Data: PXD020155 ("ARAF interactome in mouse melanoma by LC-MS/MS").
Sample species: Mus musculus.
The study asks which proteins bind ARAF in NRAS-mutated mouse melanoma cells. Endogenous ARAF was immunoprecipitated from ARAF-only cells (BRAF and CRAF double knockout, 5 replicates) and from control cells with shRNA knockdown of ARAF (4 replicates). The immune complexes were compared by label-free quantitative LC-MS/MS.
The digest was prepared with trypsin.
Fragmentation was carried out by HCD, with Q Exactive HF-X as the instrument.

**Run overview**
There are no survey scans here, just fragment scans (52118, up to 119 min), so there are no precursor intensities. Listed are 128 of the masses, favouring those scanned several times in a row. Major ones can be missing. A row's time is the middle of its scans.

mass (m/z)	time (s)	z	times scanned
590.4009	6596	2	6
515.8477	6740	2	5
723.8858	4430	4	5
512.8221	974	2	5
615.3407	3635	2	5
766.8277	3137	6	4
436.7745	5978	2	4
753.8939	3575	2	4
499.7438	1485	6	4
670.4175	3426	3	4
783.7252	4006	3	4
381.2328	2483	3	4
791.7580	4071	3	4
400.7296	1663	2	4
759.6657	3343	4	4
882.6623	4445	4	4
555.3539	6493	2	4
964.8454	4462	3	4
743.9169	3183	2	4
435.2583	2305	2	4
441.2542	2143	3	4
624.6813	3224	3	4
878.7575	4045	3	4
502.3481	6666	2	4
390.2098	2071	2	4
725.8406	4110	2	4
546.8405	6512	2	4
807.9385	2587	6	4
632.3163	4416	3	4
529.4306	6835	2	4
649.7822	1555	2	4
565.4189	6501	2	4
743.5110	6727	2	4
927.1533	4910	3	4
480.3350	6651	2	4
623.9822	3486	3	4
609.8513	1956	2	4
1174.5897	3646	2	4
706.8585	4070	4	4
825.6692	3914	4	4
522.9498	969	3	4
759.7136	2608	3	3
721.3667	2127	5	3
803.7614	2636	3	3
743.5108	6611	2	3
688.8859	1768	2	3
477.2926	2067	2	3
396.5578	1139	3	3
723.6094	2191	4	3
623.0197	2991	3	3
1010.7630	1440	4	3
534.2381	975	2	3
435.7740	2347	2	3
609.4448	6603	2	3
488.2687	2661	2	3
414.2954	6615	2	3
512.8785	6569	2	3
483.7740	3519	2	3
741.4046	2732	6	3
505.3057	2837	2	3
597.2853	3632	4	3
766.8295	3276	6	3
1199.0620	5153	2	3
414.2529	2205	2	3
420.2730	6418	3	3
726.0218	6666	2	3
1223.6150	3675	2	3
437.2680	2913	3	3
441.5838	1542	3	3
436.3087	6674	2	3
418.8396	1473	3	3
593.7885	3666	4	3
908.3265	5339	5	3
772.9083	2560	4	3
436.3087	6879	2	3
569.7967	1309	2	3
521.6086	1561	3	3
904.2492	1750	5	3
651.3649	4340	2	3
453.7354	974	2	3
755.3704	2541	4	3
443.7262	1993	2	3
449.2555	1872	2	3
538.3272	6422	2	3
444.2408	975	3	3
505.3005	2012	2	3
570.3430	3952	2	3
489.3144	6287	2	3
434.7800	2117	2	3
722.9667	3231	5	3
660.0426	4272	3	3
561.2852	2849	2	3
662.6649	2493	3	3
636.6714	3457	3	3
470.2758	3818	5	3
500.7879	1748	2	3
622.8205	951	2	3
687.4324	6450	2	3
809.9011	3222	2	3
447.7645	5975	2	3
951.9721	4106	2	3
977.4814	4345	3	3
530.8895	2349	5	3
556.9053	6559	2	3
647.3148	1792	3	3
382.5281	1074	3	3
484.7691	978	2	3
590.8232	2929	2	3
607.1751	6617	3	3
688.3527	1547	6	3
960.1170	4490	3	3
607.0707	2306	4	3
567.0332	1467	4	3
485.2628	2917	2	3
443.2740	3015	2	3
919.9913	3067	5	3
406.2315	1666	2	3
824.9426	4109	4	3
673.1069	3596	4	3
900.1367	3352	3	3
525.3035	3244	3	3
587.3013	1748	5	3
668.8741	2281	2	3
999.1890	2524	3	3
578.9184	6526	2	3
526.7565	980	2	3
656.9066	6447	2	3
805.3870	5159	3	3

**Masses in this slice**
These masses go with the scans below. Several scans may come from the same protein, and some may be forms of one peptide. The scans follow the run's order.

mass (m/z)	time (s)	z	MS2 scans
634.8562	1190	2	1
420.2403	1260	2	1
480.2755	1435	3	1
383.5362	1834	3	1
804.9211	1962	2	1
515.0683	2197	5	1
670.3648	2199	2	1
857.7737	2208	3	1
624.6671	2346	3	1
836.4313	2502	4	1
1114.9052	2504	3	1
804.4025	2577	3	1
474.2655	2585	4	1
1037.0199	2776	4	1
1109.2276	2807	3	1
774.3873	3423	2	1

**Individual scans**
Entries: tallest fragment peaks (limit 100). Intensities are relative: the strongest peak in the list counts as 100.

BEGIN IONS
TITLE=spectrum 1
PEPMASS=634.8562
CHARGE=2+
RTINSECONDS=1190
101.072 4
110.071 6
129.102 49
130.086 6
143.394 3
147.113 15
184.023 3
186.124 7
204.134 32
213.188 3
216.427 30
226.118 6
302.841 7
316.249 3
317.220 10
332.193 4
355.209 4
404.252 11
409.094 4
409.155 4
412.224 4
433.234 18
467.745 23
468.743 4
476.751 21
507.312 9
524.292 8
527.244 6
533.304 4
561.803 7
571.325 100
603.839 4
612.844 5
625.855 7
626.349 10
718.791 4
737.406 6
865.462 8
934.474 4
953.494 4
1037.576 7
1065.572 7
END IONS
Sequences that fit:
- TTARHGLQSLGK (very likely, 90%)
Interpreted peaks:
147.113 y1
204.134 y2
317.220 y3
404.252 y4
737.406 b7
865.462 b8
433.234 b8++
476.751 b9++
1065.572 b10
561.803 b11++
129.102 y1-H2O
130.086 y1-NH3
186.124 y2-H2O
467.745 b9-H2O++
524.292 b10-H2O++
625.855 precursor-H2O++
626.349 precursor-NH3++
101.072 Imm-Q
110.071 Imm-H

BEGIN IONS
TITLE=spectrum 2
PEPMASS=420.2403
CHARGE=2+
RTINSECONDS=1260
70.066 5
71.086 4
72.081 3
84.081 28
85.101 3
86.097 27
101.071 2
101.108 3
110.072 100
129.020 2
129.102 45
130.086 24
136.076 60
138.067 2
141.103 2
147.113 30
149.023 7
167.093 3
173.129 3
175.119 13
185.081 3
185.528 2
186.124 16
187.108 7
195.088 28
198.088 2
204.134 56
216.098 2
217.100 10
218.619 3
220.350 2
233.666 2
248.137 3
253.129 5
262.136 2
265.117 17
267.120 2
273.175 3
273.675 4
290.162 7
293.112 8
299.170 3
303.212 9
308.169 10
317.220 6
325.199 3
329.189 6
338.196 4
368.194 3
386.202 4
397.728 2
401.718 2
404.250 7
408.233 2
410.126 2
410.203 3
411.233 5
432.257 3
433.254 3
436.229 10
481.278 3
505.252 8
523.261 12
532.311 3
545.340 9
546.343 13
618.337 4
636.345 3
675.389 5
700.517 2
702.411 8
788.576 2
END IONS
Relative to scan 1, the neutral mass is about 429.23 Da lighter. Recurring here: that scan's y1, y2, y3 and y4. Moved by the same mass, divided by the ion's charge: that scan's b7 to 308.169 (b3 here), b8 to 436.229 (b4 here), b8++ to 218.619 (b4++ here), b9++ to 262.136 (b5++ here), b10 to 636.345 (b6 here).
Sequences that fit:
- HGLQSLGK (near certain, 99%)
Interpreted peaks:
147.113 y1
204.134 y2
317.220 y3
404.250 y4
532.311 y5
702.411 y7
195.088 b2
308.169 b3
436.229 b4
218.619 b4++
523.261 b5
262.136 b5++
636.345 b6
129.102 y1-H2O
130.086 y1-NH3
186.124 y2-H2O
187.108 y2-NH3
290.162 b3-H2O
505.252 b5-H2O
253.129 b5-H2O++
618.337 b6-H2O
167.093 a2
408.233 a4
411.233 precursor-H2O++
198.088 QS-H2O internal
216.098 QS internal
299.170 GLQ internal
386.202 GLQS internal
84.081 Imm-K-NH3
86.097 Imm-L/I
101.071 Imm-Q
101.108 Imm-K
110.072 Imm-H

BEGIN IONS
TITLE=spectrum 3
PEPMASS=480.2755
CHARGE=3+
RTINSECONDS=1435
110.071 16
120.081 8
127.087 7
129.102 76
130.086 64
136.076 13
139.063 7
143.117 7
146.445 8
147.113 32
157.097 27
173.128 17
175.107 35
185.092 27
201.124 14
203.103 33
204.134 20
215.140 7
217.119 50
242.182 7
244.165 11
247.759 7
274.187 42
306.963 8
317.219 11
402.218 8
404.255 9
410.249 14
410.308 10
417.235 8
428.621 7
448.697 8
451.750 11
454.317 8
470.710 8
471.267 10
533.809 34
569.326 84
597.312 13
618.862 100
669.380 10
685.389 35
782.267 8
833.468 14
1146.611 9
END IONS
Relative to scan 2, this peptide measures about 599.34 Da heavier. Shared peaks include scan 2's y1, y2, y3 and y4.
Sequences that fit:
- TTVAARHGLQSLGK (near certain, 99%)
Interpreted peaks:
147.113 y1
204.134 y2
317.219 y3
404.255 y4
533.809 y10++
569.326 y11++
618.862 y12++
669.380 y13++
203.103 b2
129.102 y1-H2O
130.086 y1-NH3
685.389 y7-NH3
185.092 b2-H2O
175.107 a2
173.128 TV-CO internal
201.124 TV internal
110.071 Imm-H

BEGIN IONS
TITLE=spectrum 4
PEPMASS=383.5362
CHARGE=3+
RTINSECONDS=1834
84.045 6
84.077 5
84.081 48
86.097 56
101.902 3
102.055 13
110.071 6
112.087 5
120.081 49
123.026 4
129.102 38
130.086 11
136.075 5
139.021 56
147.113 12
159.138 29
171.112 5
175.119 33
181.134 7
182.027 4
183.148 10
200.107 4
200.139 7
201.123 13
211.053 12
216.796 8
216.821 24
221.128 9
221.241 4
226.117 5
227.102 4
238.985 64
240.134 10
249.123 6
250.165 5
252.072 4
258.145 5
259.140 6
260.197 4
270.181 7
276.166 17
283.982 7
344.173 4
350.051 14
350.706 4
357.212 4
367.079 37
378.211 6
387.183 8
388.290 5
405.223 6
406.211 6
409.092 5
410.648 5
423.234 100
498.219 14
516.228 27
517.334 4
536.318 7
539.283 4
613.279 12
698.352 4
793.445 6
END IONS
Sequences that fit:
- KEEEPIFTR (near certain, 99%)
Interpreted peaks:
175.119 y1
276.166 y2
423.234 y3
536.318 y4
258.145 b2
387.183 b3
516.228 b4
613.279 b5
259.140 y2-NH3
405.223 y3-H2O
406.211 y3-NH3
240.134 b2-H2O
498.219 b4-H2O
84.045 Imm-E-H2O
84.081 Imm-K-NH3
86.097 Imm-L/I
102.055 Imm-E
112.087 Imm-R-NH3
120.081 Imm-F

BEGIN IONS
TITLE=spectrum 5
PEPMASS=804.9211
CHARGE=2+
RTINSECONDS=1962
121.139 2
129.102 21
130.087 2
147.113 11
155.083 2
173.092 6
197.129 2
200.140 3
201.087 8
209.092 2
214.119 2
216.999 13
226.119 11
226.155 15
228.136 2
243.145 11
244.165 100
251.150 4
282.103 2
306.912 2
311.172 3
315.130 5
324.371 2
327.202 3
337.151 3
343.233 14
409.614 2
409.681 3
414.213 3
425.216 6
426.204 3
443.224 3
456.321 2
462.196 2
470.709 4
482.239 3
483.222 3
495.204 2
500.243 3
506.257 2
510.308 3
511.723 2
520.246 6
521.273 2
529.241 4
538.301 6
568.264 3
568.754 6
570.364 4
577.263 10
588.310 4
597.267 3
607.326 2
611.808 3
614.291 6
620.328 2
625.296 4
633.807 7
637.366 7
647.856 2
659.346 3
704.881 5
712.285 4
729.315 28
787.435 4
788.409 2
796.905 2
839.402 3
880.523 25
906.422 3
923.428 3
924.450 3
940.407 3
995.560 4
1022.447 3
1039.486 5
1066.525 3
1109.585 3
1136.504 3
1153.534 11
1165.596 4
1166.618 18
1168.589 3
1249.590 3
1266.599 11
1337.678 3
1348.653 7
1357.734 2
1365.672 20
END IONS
Sequences that fit:
- AENKGNDPNVNIVPK (near certain, 99%)
Interpreted peaks:
147.113 y1
244.165 y2
343.233 y3
456.321 y4
570.364 y5
880.523 y8
995.560 y9
1109.585 y10
1166.618 y11
647.856 y12++
704.881 y13++
201.087 b2
315.130 b3
443.224 b4
500.243 b5
614.291 b6
729.315 b7
940.407 b9
470.709 b9++
1039.486 b10
520.246 b10++
1153.534 b11
577.263 b11++
1266.599 b12
633.807 b12++
1365.672 b13
129.102 y1-H2O
130.087 y1-NH3
226.155 y2-H2O
425.216 b4-H2O
426.204 b4-NH3
482.239 b5-H2O
483.222 b5-NH3
597.267 b6-NH3
712.285 b7-NH3
462.196 b9-NH3++
1022.447 b10-NH3
511.723 b10-NH3++
1136.504 b11-NH3
568.264 b11-H2O++
568.754 b11-NH3++
1249.590 b12-NH3
625.296 b12-NH3++
1348.653 b13-NH3
173.092 a2
1337.678 a13
197.129 VP internal
200.140 NI-CO internal
214.119 NV internal
228.136 NI internal
243.145 NK internal
311.172 PNV internal
327.202 VNI internal
538.301 PNVNI internal
637.366 PNVNIV internal

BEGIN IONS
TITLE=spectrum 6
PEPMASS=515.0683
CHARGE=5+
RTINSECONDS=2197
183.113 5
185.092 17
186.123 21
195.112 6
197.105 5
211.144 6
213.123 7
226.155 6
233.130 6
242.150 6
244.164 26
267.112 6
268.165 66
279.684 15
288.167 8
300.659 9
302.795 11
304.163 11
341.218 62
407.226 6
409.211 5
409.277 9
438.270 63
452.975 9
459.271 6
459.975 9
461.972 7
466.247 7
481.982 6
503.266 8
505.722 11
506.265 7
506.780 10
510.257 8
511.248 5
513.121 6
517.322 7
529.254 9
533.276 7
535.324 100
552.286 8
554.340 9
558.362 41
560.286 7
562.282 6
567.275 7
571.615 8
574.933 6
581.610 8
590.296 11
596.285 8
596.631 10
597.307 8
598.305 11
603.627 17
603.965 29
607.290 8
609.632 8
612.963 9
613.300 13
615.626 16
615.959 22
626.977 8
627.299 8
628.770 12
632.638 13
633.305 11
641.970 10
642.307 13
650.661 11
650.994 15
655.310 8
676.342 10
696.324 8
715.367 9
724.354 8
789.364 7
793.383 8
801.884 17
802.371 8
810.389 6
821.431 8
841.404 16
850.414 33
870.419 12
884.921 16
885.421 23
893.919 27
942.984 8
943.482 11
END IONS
Sequences that fit:
- SPYGKGPPFNQERGPSSHLPPPPK (very likely, 90%)
Interpreted peaks:
244.164 y2
341.218 y3
438.270 y4
535.324 y5
268.165 y5++
942.984 y17++
185.092 b2
533.276 b5
590.296 b6
850.414 b16++
567.275 b16+++
893.919 b17++
596.285 b17+++
641.970 b18+++
226.155 y2-H2O
841.404 b16-H2O++
884.921 b17-H2O++
885.421 b17-NH3++
186.123 GK internal
195.112 PP internal
211.144 LP internal
642.307 b18+++ iso1
943.482 y17++ iso1

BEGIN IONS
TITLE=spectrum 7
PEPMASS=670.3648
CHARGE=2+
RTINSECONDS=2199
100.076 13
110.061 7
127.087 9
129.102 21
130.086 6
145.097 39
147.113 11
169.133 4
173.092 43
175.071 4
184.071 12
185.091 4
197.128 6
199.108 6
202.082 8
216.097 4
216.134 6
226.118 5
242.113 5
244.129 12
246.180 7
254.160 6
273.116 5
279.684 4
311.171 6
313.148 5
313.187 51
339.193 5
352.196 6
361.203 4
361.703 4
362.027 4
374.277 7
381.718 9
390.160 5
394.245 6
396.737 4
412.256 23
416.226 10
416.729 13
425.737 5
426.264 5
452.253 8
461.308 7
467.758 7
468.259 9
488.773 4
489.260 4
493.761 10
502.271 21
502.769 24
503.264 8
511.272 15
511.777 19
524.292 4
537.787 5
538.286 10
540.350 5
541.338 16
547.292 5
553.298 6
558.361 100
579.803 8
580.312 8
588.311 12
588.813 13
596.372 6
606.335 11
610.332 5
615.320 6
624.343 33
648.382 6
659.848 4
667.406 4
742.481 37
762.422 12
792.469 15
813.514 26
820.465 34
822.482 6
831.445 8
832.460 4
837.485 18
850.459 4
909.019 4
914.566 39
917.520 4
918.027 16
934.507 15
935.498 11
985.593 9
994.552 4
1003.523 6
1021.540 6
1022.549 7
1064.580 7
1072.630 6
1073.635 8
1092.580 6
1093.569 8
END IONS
Sequences that fit:
- SSSQIPAQPPVTK (very likely, 90%)
Interpreted peaks:
147.113 y1
541.338 y5
837.485 y8
175.071 b2
390.160 b4
1092.580 b11
129.102 y1-H2O
130.086 y1-NH3
426.264 y4-H2O
820.465 y8-NH3
1064.580 a11
Probably mixed in: ATPRPTPVNSATAALPSKVK (3+), giving b2 173.092, y2 246.180, y3 374.277, y4 461.308, y5 558.361, b6 624.343, y7 742.481, y8 813.514, y9 914.566, b9 934.507, b10 1021.540

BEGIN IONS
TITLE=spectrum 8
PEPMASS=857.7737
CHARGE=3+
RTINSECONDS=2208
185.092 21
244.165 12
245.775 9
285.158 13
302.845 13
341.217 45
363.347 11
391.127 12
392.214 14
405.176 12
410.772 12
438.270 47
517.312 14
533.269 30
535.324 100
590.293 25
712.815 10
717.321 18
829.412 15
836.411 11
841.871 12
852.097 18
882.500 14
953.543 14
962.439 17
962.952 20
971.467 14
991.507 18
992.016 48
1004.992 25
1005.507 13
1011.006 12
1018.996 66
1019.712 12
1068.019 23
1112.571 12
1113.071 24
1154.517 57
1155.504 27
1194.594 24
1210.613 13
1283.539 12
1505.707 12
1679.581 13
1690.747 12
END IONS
Same neutral mass as scan 6, at another charge and at about the same time. Shared peaks include scan 6's b2, b5, b6, y2, y3, y4 and y5.
Sequences that fit:
- SPYGKGPPFNQERGPSSHLPPPPK (very likely, 90%)
Interpreted peaks:
244.165 y2
341.217 y3
438.270 y4
535.324 y5
991.507 y18++
1112.571 y21++
185.092 b2
405.176 b4
533.269 b5
590.293 b6
1018.996 b19++
1011.006 y19-H2O++
852.097 precursor-NH3+++
1113.071 y21++ iso1

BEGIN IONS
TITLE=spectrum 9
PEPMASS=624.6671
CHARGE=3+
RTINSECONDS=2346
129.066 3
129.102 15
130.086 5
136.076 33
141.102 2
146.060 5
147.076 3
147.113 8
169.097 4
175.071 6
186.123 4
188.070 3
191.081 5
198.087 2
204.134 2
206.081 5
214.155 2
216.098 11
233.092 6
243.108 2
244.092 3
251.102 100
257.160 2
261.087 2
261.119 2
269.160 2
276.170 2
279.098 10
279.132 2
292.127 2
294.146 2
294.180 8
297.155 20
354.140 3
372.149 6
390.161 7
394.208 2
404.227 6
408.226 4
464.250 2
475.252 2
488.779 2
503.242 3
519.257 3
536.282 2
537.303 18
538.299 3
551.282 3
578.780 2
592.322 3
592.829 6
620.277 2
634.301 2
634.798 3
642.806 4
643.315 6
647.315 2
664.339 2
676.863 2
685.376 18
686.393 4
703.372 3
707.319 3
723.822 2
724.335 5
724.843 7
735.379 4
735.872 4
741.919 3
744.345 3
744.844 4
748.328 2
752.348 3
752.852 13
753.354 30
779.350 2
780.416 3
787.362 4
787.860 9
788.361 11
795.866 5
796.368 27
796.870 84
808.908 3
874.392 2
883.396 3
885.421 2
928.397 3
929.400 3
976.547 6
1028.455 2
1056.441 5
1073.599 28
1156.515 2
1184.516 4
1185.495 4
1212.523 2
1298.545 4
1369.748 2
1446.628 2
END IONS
Compared with scan 7, this peptide measures about 532.26 Da heavier. Shared peaks include scan 7's b2, b4 and y1. Shifted by that mass: that scan's y5 to 1073.599 (y10 here), y8 to 1369.748 (y13 here).
Sequences that fit:
- SSSQIPAQPPVTKSPYGK (near certain, 99%)
Interpreted peaks:
147.113 y1
204.134 y2
464.250 y4
551.282 y5
976.547 y9
488.779 y9++
1073.599 y10
537.303 y10++
1369.748 y13
685.376 y13++
741.919 y14++
175.071 b2
390.161 b4
503.242 b5
129.102 y1-H2O
130.086 y1-NH3
186.123 y2-H2O
592.322 y11-H2O++
676.863 y13-NH3++
244.092 b3-H2O
372.149 b4-H2O
147.076 a2
475.252 a5
294.180 PPV internal
297.155 PAQ internal
394.208 PAQP internal
136.076 Imm-Y

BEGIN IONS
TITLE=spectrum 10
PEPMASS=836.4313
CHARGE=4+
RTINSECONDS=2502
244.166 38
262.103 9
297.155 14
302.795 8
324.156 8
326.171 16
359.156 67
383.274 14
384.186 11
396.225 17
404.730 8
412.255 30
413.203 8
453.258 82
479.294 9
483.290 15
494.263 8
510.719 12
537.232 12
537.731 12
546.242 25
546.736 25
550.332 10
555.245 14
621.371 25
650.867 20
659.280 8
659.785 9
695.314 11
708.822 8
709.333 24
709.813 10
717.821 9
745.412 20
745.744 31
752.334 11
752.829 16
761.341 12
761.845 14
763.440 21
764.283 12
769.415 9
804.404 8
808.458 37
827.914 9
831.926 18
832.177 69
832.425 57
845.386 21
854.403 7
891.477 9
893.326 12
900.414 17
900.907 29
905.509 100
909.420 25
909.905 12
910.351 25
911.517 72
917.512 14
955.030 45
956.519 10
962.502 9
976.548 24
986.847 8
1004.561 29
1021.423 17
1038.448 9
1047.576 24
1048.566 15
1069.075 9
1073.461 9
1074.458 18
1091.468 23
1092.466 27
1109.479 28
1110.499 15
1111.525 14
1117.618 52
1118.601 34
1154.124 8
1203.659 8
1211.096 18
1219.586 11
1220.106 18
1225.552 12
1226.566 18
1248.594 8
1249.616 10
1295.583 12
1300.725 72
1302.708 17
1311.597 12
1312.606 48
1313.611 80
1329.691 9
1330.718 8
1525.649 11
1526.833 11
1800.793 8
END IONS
Sequences that fit:
- QEQHEEEKAPEVSPAQPKPGVAAPPEVAPAPK (near certain, 99%)
Interpreted peaks:
244.166 y2
412.255 y4
483.290 y5
808.458 y8
404.730 y8++
905.509 y9
453.258 y9++
976.548 y10
1047.576 y11
1203.659 y13
1300.725 y14
650.867 y14++
763.440 y16++
911.517 y19++
955.030 y20++
1004.561 y21++
1069.075 y22++
1117.618 y23++
745.412 y23+++
910.351 b7
1038.448 b8
1109.479 b9
555.245 b9++
717.821 b12++
761.341 b13++
845.386 b15++
909.420 b16++
1219.586 b23++
396.225 y8-NH3++
764.283 b6-NH3
893.326 b7-NH3
1021.423 b8-NH3
510.719 b8-H2O++
1091.468 b9-H2O
1092.466 b9-NH3
546.242 b9-H2O++
546.736 b9-NH3++
659.280 b11-H2O++
659.785 b11-NH3++
708.822 b12-H2O++
752.334 b13-H2O++
752.829 b13-NH3++
1800.793 b16-NH3
900.414 b16-H2O++
900.907 b16-NH3++
1211.096 b23-NH3++
831.926 precursor-H2O++++
832.177 precursor-NH3++++
297.155 PAQ internal
324.156 PPE internal
326.171 PEV internal
384.186 SPAQ internal
413.203 PEVS internal
479.294 PKPGV internal
494.263 PPEVA internal
550.332 PKPGVA internal
745.744 y23+++ iso1
761.845 b13++ iso1
832.425 precursor-NH3++++ iso1

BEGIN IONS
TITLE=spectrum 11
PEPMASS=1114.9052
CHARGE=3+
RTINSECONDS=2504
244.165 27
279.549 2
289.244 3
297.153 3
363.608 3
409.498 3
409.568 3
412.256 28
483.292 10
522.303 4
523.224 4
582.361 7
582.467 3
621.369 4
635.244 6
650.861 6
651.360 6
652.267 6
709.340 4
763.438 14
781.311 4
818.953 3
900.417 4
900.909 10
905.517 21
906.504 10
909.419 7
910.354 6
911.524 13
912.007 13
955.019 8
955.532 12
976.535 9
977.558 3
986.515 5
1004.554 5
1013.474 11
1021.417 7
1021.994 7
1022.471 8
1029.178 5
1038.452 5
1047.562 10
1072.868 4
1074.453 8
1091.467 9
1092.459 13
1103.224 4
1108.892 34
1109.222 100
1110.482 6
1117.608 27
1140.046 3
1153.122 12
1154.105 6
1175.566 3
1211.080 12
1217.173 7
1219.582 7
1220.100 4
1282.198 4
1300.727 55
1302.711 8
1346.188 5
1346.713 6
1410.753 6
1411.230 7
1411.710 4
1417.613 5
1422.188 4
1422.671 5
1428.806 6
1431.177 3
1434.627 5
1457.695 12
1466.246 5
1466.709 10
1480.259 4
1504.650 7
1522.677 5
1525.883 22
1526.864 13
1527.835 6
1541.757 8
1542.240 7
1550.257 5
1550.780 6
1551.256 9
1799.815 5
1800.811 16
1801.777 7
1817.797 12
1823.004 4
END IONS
The same neutral mass as scan 10, in a different charge state and at about the same time. Shared peaks include that scan's y11, y14, y14++, y16++, y19++, y20++, y21++ and y23++.
Sequences that fit:
- QEQHEEEKAPEVSPAQPKPGVAAPPEVAPAPK (near certain, 99%)
Interpreted peaks:
244.165 y2
412.256 y4
483.292 y5
582.361 y6
905.517 y9
976.535 y10
1047.562 y11
1300.727 y14
650.861 y14++
1428.806 y15
1525.883 y16
763.438 y16++
911.524 y19++
955.019 y20++
1004.554 y21++
1117.608 y23++
1153.122 y24++
1217.173 y25++
1410.753 y28++
986.515 y29+++
523.224 b4
652.267 b5
781.311 b6
910.354 b7
1038.452 b8
1434.627 b12
1817.797 b16
909.419 b16++
1021.994 b18++
1219.582 b23++
1466.246 b28++
1550.257 b30++
818.953 y17-NH3++
635.244 b5-NH3
1021.417 b8-NH3
1091.467 b9-H2O
1092.459 b9-NH3
1417.613 b12-NH3
1504.650 b13-NH3
1799.815 b16-H2O
1800.811 b16-NH3
900.417 b16-H2O++
900.909 b16-NH3++
1013.474 b18-NH3++
1140.046 b21-NH3++
1175.566 b22-NH3++
1211.080 b23-NH3++
1422.188 b27-NH3++
1457.695 b28-NH3++
1541.757 b30-NH3++
1108.892 precursor-H2O+++
1109.222 precursor-NH3+++
297.153 PAQ internal
522.303 PAQPK internal
651.360 y14++ iso1

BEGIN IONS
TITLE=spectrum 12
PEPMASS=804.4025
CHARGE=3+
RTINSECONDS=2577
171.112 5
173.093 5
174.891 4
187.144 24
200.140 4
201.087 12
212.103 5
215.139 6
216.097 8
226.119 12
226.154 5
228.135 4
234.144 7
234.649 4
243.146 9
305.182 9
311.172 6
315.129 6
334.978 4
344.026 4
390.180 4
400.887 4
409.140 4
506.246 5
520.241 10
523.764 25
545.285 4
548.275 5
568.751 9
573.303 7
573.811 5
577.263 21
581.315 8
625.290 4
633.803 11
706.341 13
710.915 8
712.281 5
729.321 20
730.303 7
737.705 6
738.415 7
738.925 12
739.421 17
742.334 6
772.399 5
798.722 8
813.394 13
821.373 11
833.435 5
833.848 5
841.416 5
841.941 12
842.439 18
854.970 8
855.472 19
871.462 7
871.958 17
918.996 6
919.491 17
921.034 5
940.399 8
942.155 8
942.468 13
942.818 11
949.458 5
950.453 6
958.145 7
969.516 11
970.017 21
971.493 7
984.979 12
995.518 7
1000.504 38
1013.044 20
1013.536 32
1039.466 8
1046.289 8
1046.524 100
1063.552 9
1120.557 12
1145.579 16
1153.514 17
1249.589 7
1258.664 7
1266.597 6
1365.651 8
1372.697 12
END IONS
Compared with scan 5, the neutral mass is about 802.36 Da heavier. Recurring here: that scan's b9, b10, b10++, b11, b11++, b12, b12++ and b13. Moved by the same mass: that scan's y1 to 949.458 (y9 here), y2 to 1046.524 (y10 here), y3 to 1145.579 (y11 here), y4 to 1258.664 (y12 here), y5 to 1372.697 (y13 here).
Sequences that fit:
- AENKGNDPNVNIVPKDGTGWASK (near certain, 99%)
Interpreted peaks:
234.144 y2
305.182 y3
548.275 y5
706.341 y7
821.373 y8
949.458 y9
1046.524 y10
523.764 y10++
1145.579 y11
573.303 y11++
1258.664 y12
1372.697 y13
841.941 y16++
984.979 y19++
737.705 y21+++
201.087 b2
315.129 b3
729.321 b7
940.399 b9
1039.466 b10
520.241 b10++
1153.514 b11
577.263 b11++
1266.597 b12
633.803 b12++
1365.651 b13
833.435 y16-NH3++
712.281 b7-NH3
568.751 b11-NH3++
1249.589 b12-NH3
625.290 b12-NH3++
173.093 a2
798.722 precursor-NH3+++
212.103 PN internal
216.097 GTG internal
226.154 PK internal
311.172 PNV internal
842.439 y16++ iso1

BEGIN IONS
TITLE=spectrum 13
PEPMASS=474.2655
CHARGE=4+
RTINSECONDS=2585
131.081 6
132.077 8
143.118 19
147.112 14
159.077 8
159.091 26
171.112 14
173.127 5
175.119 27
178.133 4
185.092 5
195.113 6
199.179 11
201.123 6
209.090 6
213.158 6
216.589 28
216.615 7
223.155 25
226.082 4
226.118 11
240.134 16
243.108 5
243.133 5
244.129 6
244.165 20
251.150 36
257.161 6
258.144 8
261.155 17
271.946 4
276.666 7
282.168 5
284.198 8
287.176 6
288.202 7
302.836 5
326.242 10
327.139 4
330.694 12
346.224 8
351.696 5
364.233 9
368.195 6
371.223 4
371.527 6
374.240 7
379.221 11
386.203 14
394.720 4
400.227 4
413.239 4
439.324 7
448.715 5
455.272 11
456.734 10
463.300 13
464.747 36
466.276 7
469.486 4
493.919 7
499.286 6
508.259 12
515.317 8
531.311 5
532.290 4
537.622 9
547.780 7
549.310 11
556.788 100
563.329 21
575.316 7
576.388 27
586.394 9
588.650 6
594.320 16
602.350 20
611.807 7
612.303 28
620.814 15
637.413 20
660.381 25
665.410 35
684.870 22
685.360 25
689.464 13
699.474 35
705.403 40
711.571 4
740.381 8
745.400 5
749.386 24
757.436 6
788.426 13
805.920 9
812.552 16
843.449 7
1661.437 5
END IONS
Sequences that fit:
- LGIIEKQPSPEELRER (near certain, 99%)
Interpreted peaks:
175.119 y1
287.176 y4++
351.696 y5++
464.747 y7++
508.259 y8++
556.788 y9++
371.527 y9+++
620.814 y10++
684.870 y11++
749.386 y12++
805.920 y13++
537.622 y13+++
575.316 y14+++
594.320 y15+++
171.112 b2
284.198 b3
685.360 y5-NH3
547.780 y9-H2O++
611.807 y10-H2O++
612.303 y10-NH3++
740.381 y12-H2O++
143.118 a2
368.195 EKQ-H2O internal
386.203 EKQ internal
413.239 GIIE internal
499.286 IEKQ internal
Probably mixed in: ARNLPLPPPPPPR (3+), giving b4 455.272, y4 466.276, y5 563.329, y6 660.381, b6 665.410, y7 757.436

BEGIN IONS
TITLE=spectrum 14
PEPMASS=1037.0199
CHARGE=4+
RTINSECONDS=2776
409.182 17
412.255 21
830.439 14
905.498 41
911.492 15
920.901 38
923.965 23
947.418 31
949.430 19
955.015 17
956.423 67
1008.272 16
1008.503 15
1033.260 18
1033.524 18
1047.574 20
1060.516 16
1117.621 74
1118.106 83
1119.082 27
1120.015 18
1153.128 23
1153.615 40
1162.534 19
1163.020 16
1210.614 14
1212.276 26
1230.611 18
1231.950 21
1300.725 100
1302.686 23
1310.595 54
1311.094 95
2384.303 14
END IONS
Relative to scan 10, the neutral mass is about 802.35 Da heavier. Recurring here: that scan's y4, y9, y11, y14, y20++ and y23++. Moved by the same mass, divided by the ion's charge: scan 10's b9++ to 956.423 (b17++ here), b13++ to 1162.534 (b21++ here), b16++ to 1310.595 (b24++ here).
Sequences that fit:
- DGTGWASKQEQHEEEKAPEVSPAQPKPGVAAPPEVAPAPK (toss-up, 60%)
Interpreted peaks:
412.255 y4
905.498 y9
1047.574 y11
1300.725 y14
955.015 y20++
1117.621 y23++
1153.128 y24++
920.901 b16++
956.423 b17++
1162.534 b21++
1310.595 b24++
947.418 b17-H2O++
1311.094 b24++ iso1

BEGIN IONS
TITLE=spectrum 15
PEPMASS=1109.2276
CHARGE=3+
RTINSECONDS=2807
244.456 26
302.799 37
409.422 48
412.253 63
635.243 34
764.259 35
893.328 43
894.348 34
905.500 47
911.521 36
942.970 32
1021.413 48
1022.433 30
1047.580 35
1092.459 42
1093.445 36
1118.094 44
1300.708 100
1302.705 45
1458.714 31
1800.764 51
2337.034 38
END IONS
Against scan 11, the neutral mass is about 17.03 Da lighter. Recurring here: scan 11's y4, y9, y11, y14 and y19++. Moved by the same mass: scan 11's b5 to 635.243, b7 to 893.328, b8 to 1021.413.
Sequences that fit:
- [Gln->pyro-Glu]-QEQHEEEKAPEVSPAQPKPGVAAPPEVAPAPK (very likely, 90%)
Interpreted peaks:
412.253 y4
905.500 y9
1047.580 y11
1300.708 y14
911.521 y19++
635.243 b5
893.328 b7
1021.413 b8
1092.459 b9

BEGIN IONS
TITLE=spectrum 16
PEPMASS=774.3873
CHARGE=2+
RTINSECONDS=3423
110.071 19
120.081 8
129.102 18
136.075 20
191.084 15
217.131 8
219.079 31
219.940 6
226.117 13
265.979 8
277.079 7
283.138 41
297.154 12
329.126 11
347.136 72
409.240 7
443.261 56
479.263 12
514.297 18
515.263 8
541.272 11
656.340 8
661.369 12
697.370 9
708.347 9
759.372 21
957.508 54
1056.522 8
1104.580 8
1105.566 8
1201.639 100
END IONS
Sequences that fit:
- M[Oxidation]AQPFPAQFAPQAK (near certain, 99%)
Interpreted peaks:
443.261 y4
514.297 y5
661.369 y6
957.508 y9
479.263 y9++
1104.580 y10
1201.639 y11
219.079 b2
347.136 b3
129.102 y1-H2O
283.138 b3-CH4SO
329.126 b3-H2O
191.084 a2
226.117 QP internal
297.154 AQP internal
515.263 PAQFA internal
541.272 PFPAQ internal
120.081 Imm-F

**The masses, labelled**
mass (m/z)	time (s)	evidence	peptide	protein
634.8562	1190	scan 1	TTARHGLQSLGK	a variant or close relative of Prrc2c
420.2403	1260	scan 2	HGLQSLGK	Prrc2c (or a close relative)
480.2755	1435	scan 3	TTVAARHGLQSLGK	Prrc2c
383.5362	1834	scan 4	KEEEPIFTR	Prrc2c
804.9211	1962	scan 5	AENKGNDPNVNIVPK	Prrc2c
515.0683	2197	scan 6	SPYGKGPPFNQERGPSSHLPPPPK	Prrc2c
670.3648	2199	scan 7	SSSQIPAQPPVTK	Prrc2c
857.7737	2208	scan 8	SPYGKGPPFNQERGPSSHLPPPPK	Prrc2c
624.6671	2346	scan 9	SSSQIPAQPPVTKSPYGK	Prrc2c
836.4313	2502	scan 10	QEQHEEEKAPEVSPAQPKPGVAAPPEVAPAPK	Prrc2c
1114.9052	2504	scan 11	QEQHEEEKAPEVSPAQPKPGVAAPPEVAPAPK	Prrc2c
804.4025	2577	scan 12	AENKGNDPNVNIVPKDGTGWASK	Prrc2c
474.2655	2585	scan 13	LGIIEKQPSPEELRER	Prrc2c
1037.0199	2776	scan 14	DGTGWASKQEQHEEEKAPEVSPAQPKPGVAAPPEVAPAPK (uncertain)	Prrc2c, if the peptide is right
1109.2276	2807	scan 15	[Gln->pyro-Glu]-QEQHEEEKAPEVSPAQPKPGVAAPPEVAPAPK	Prrc2c
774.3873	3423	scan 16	M[Oxidation]AQPFPAQFAPQAK	a variant or close relative of Prrc2c

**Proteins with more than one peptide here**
- Scans 1, 2, 3, 4, 5, 6, 7, 8, 9, 10, 11, 12, 13, 15 and 16: 12 peptides of Protein PRRC2C (Prrc2c, Q3TLH4) or of its close relatives. Scan 14 may belong here too.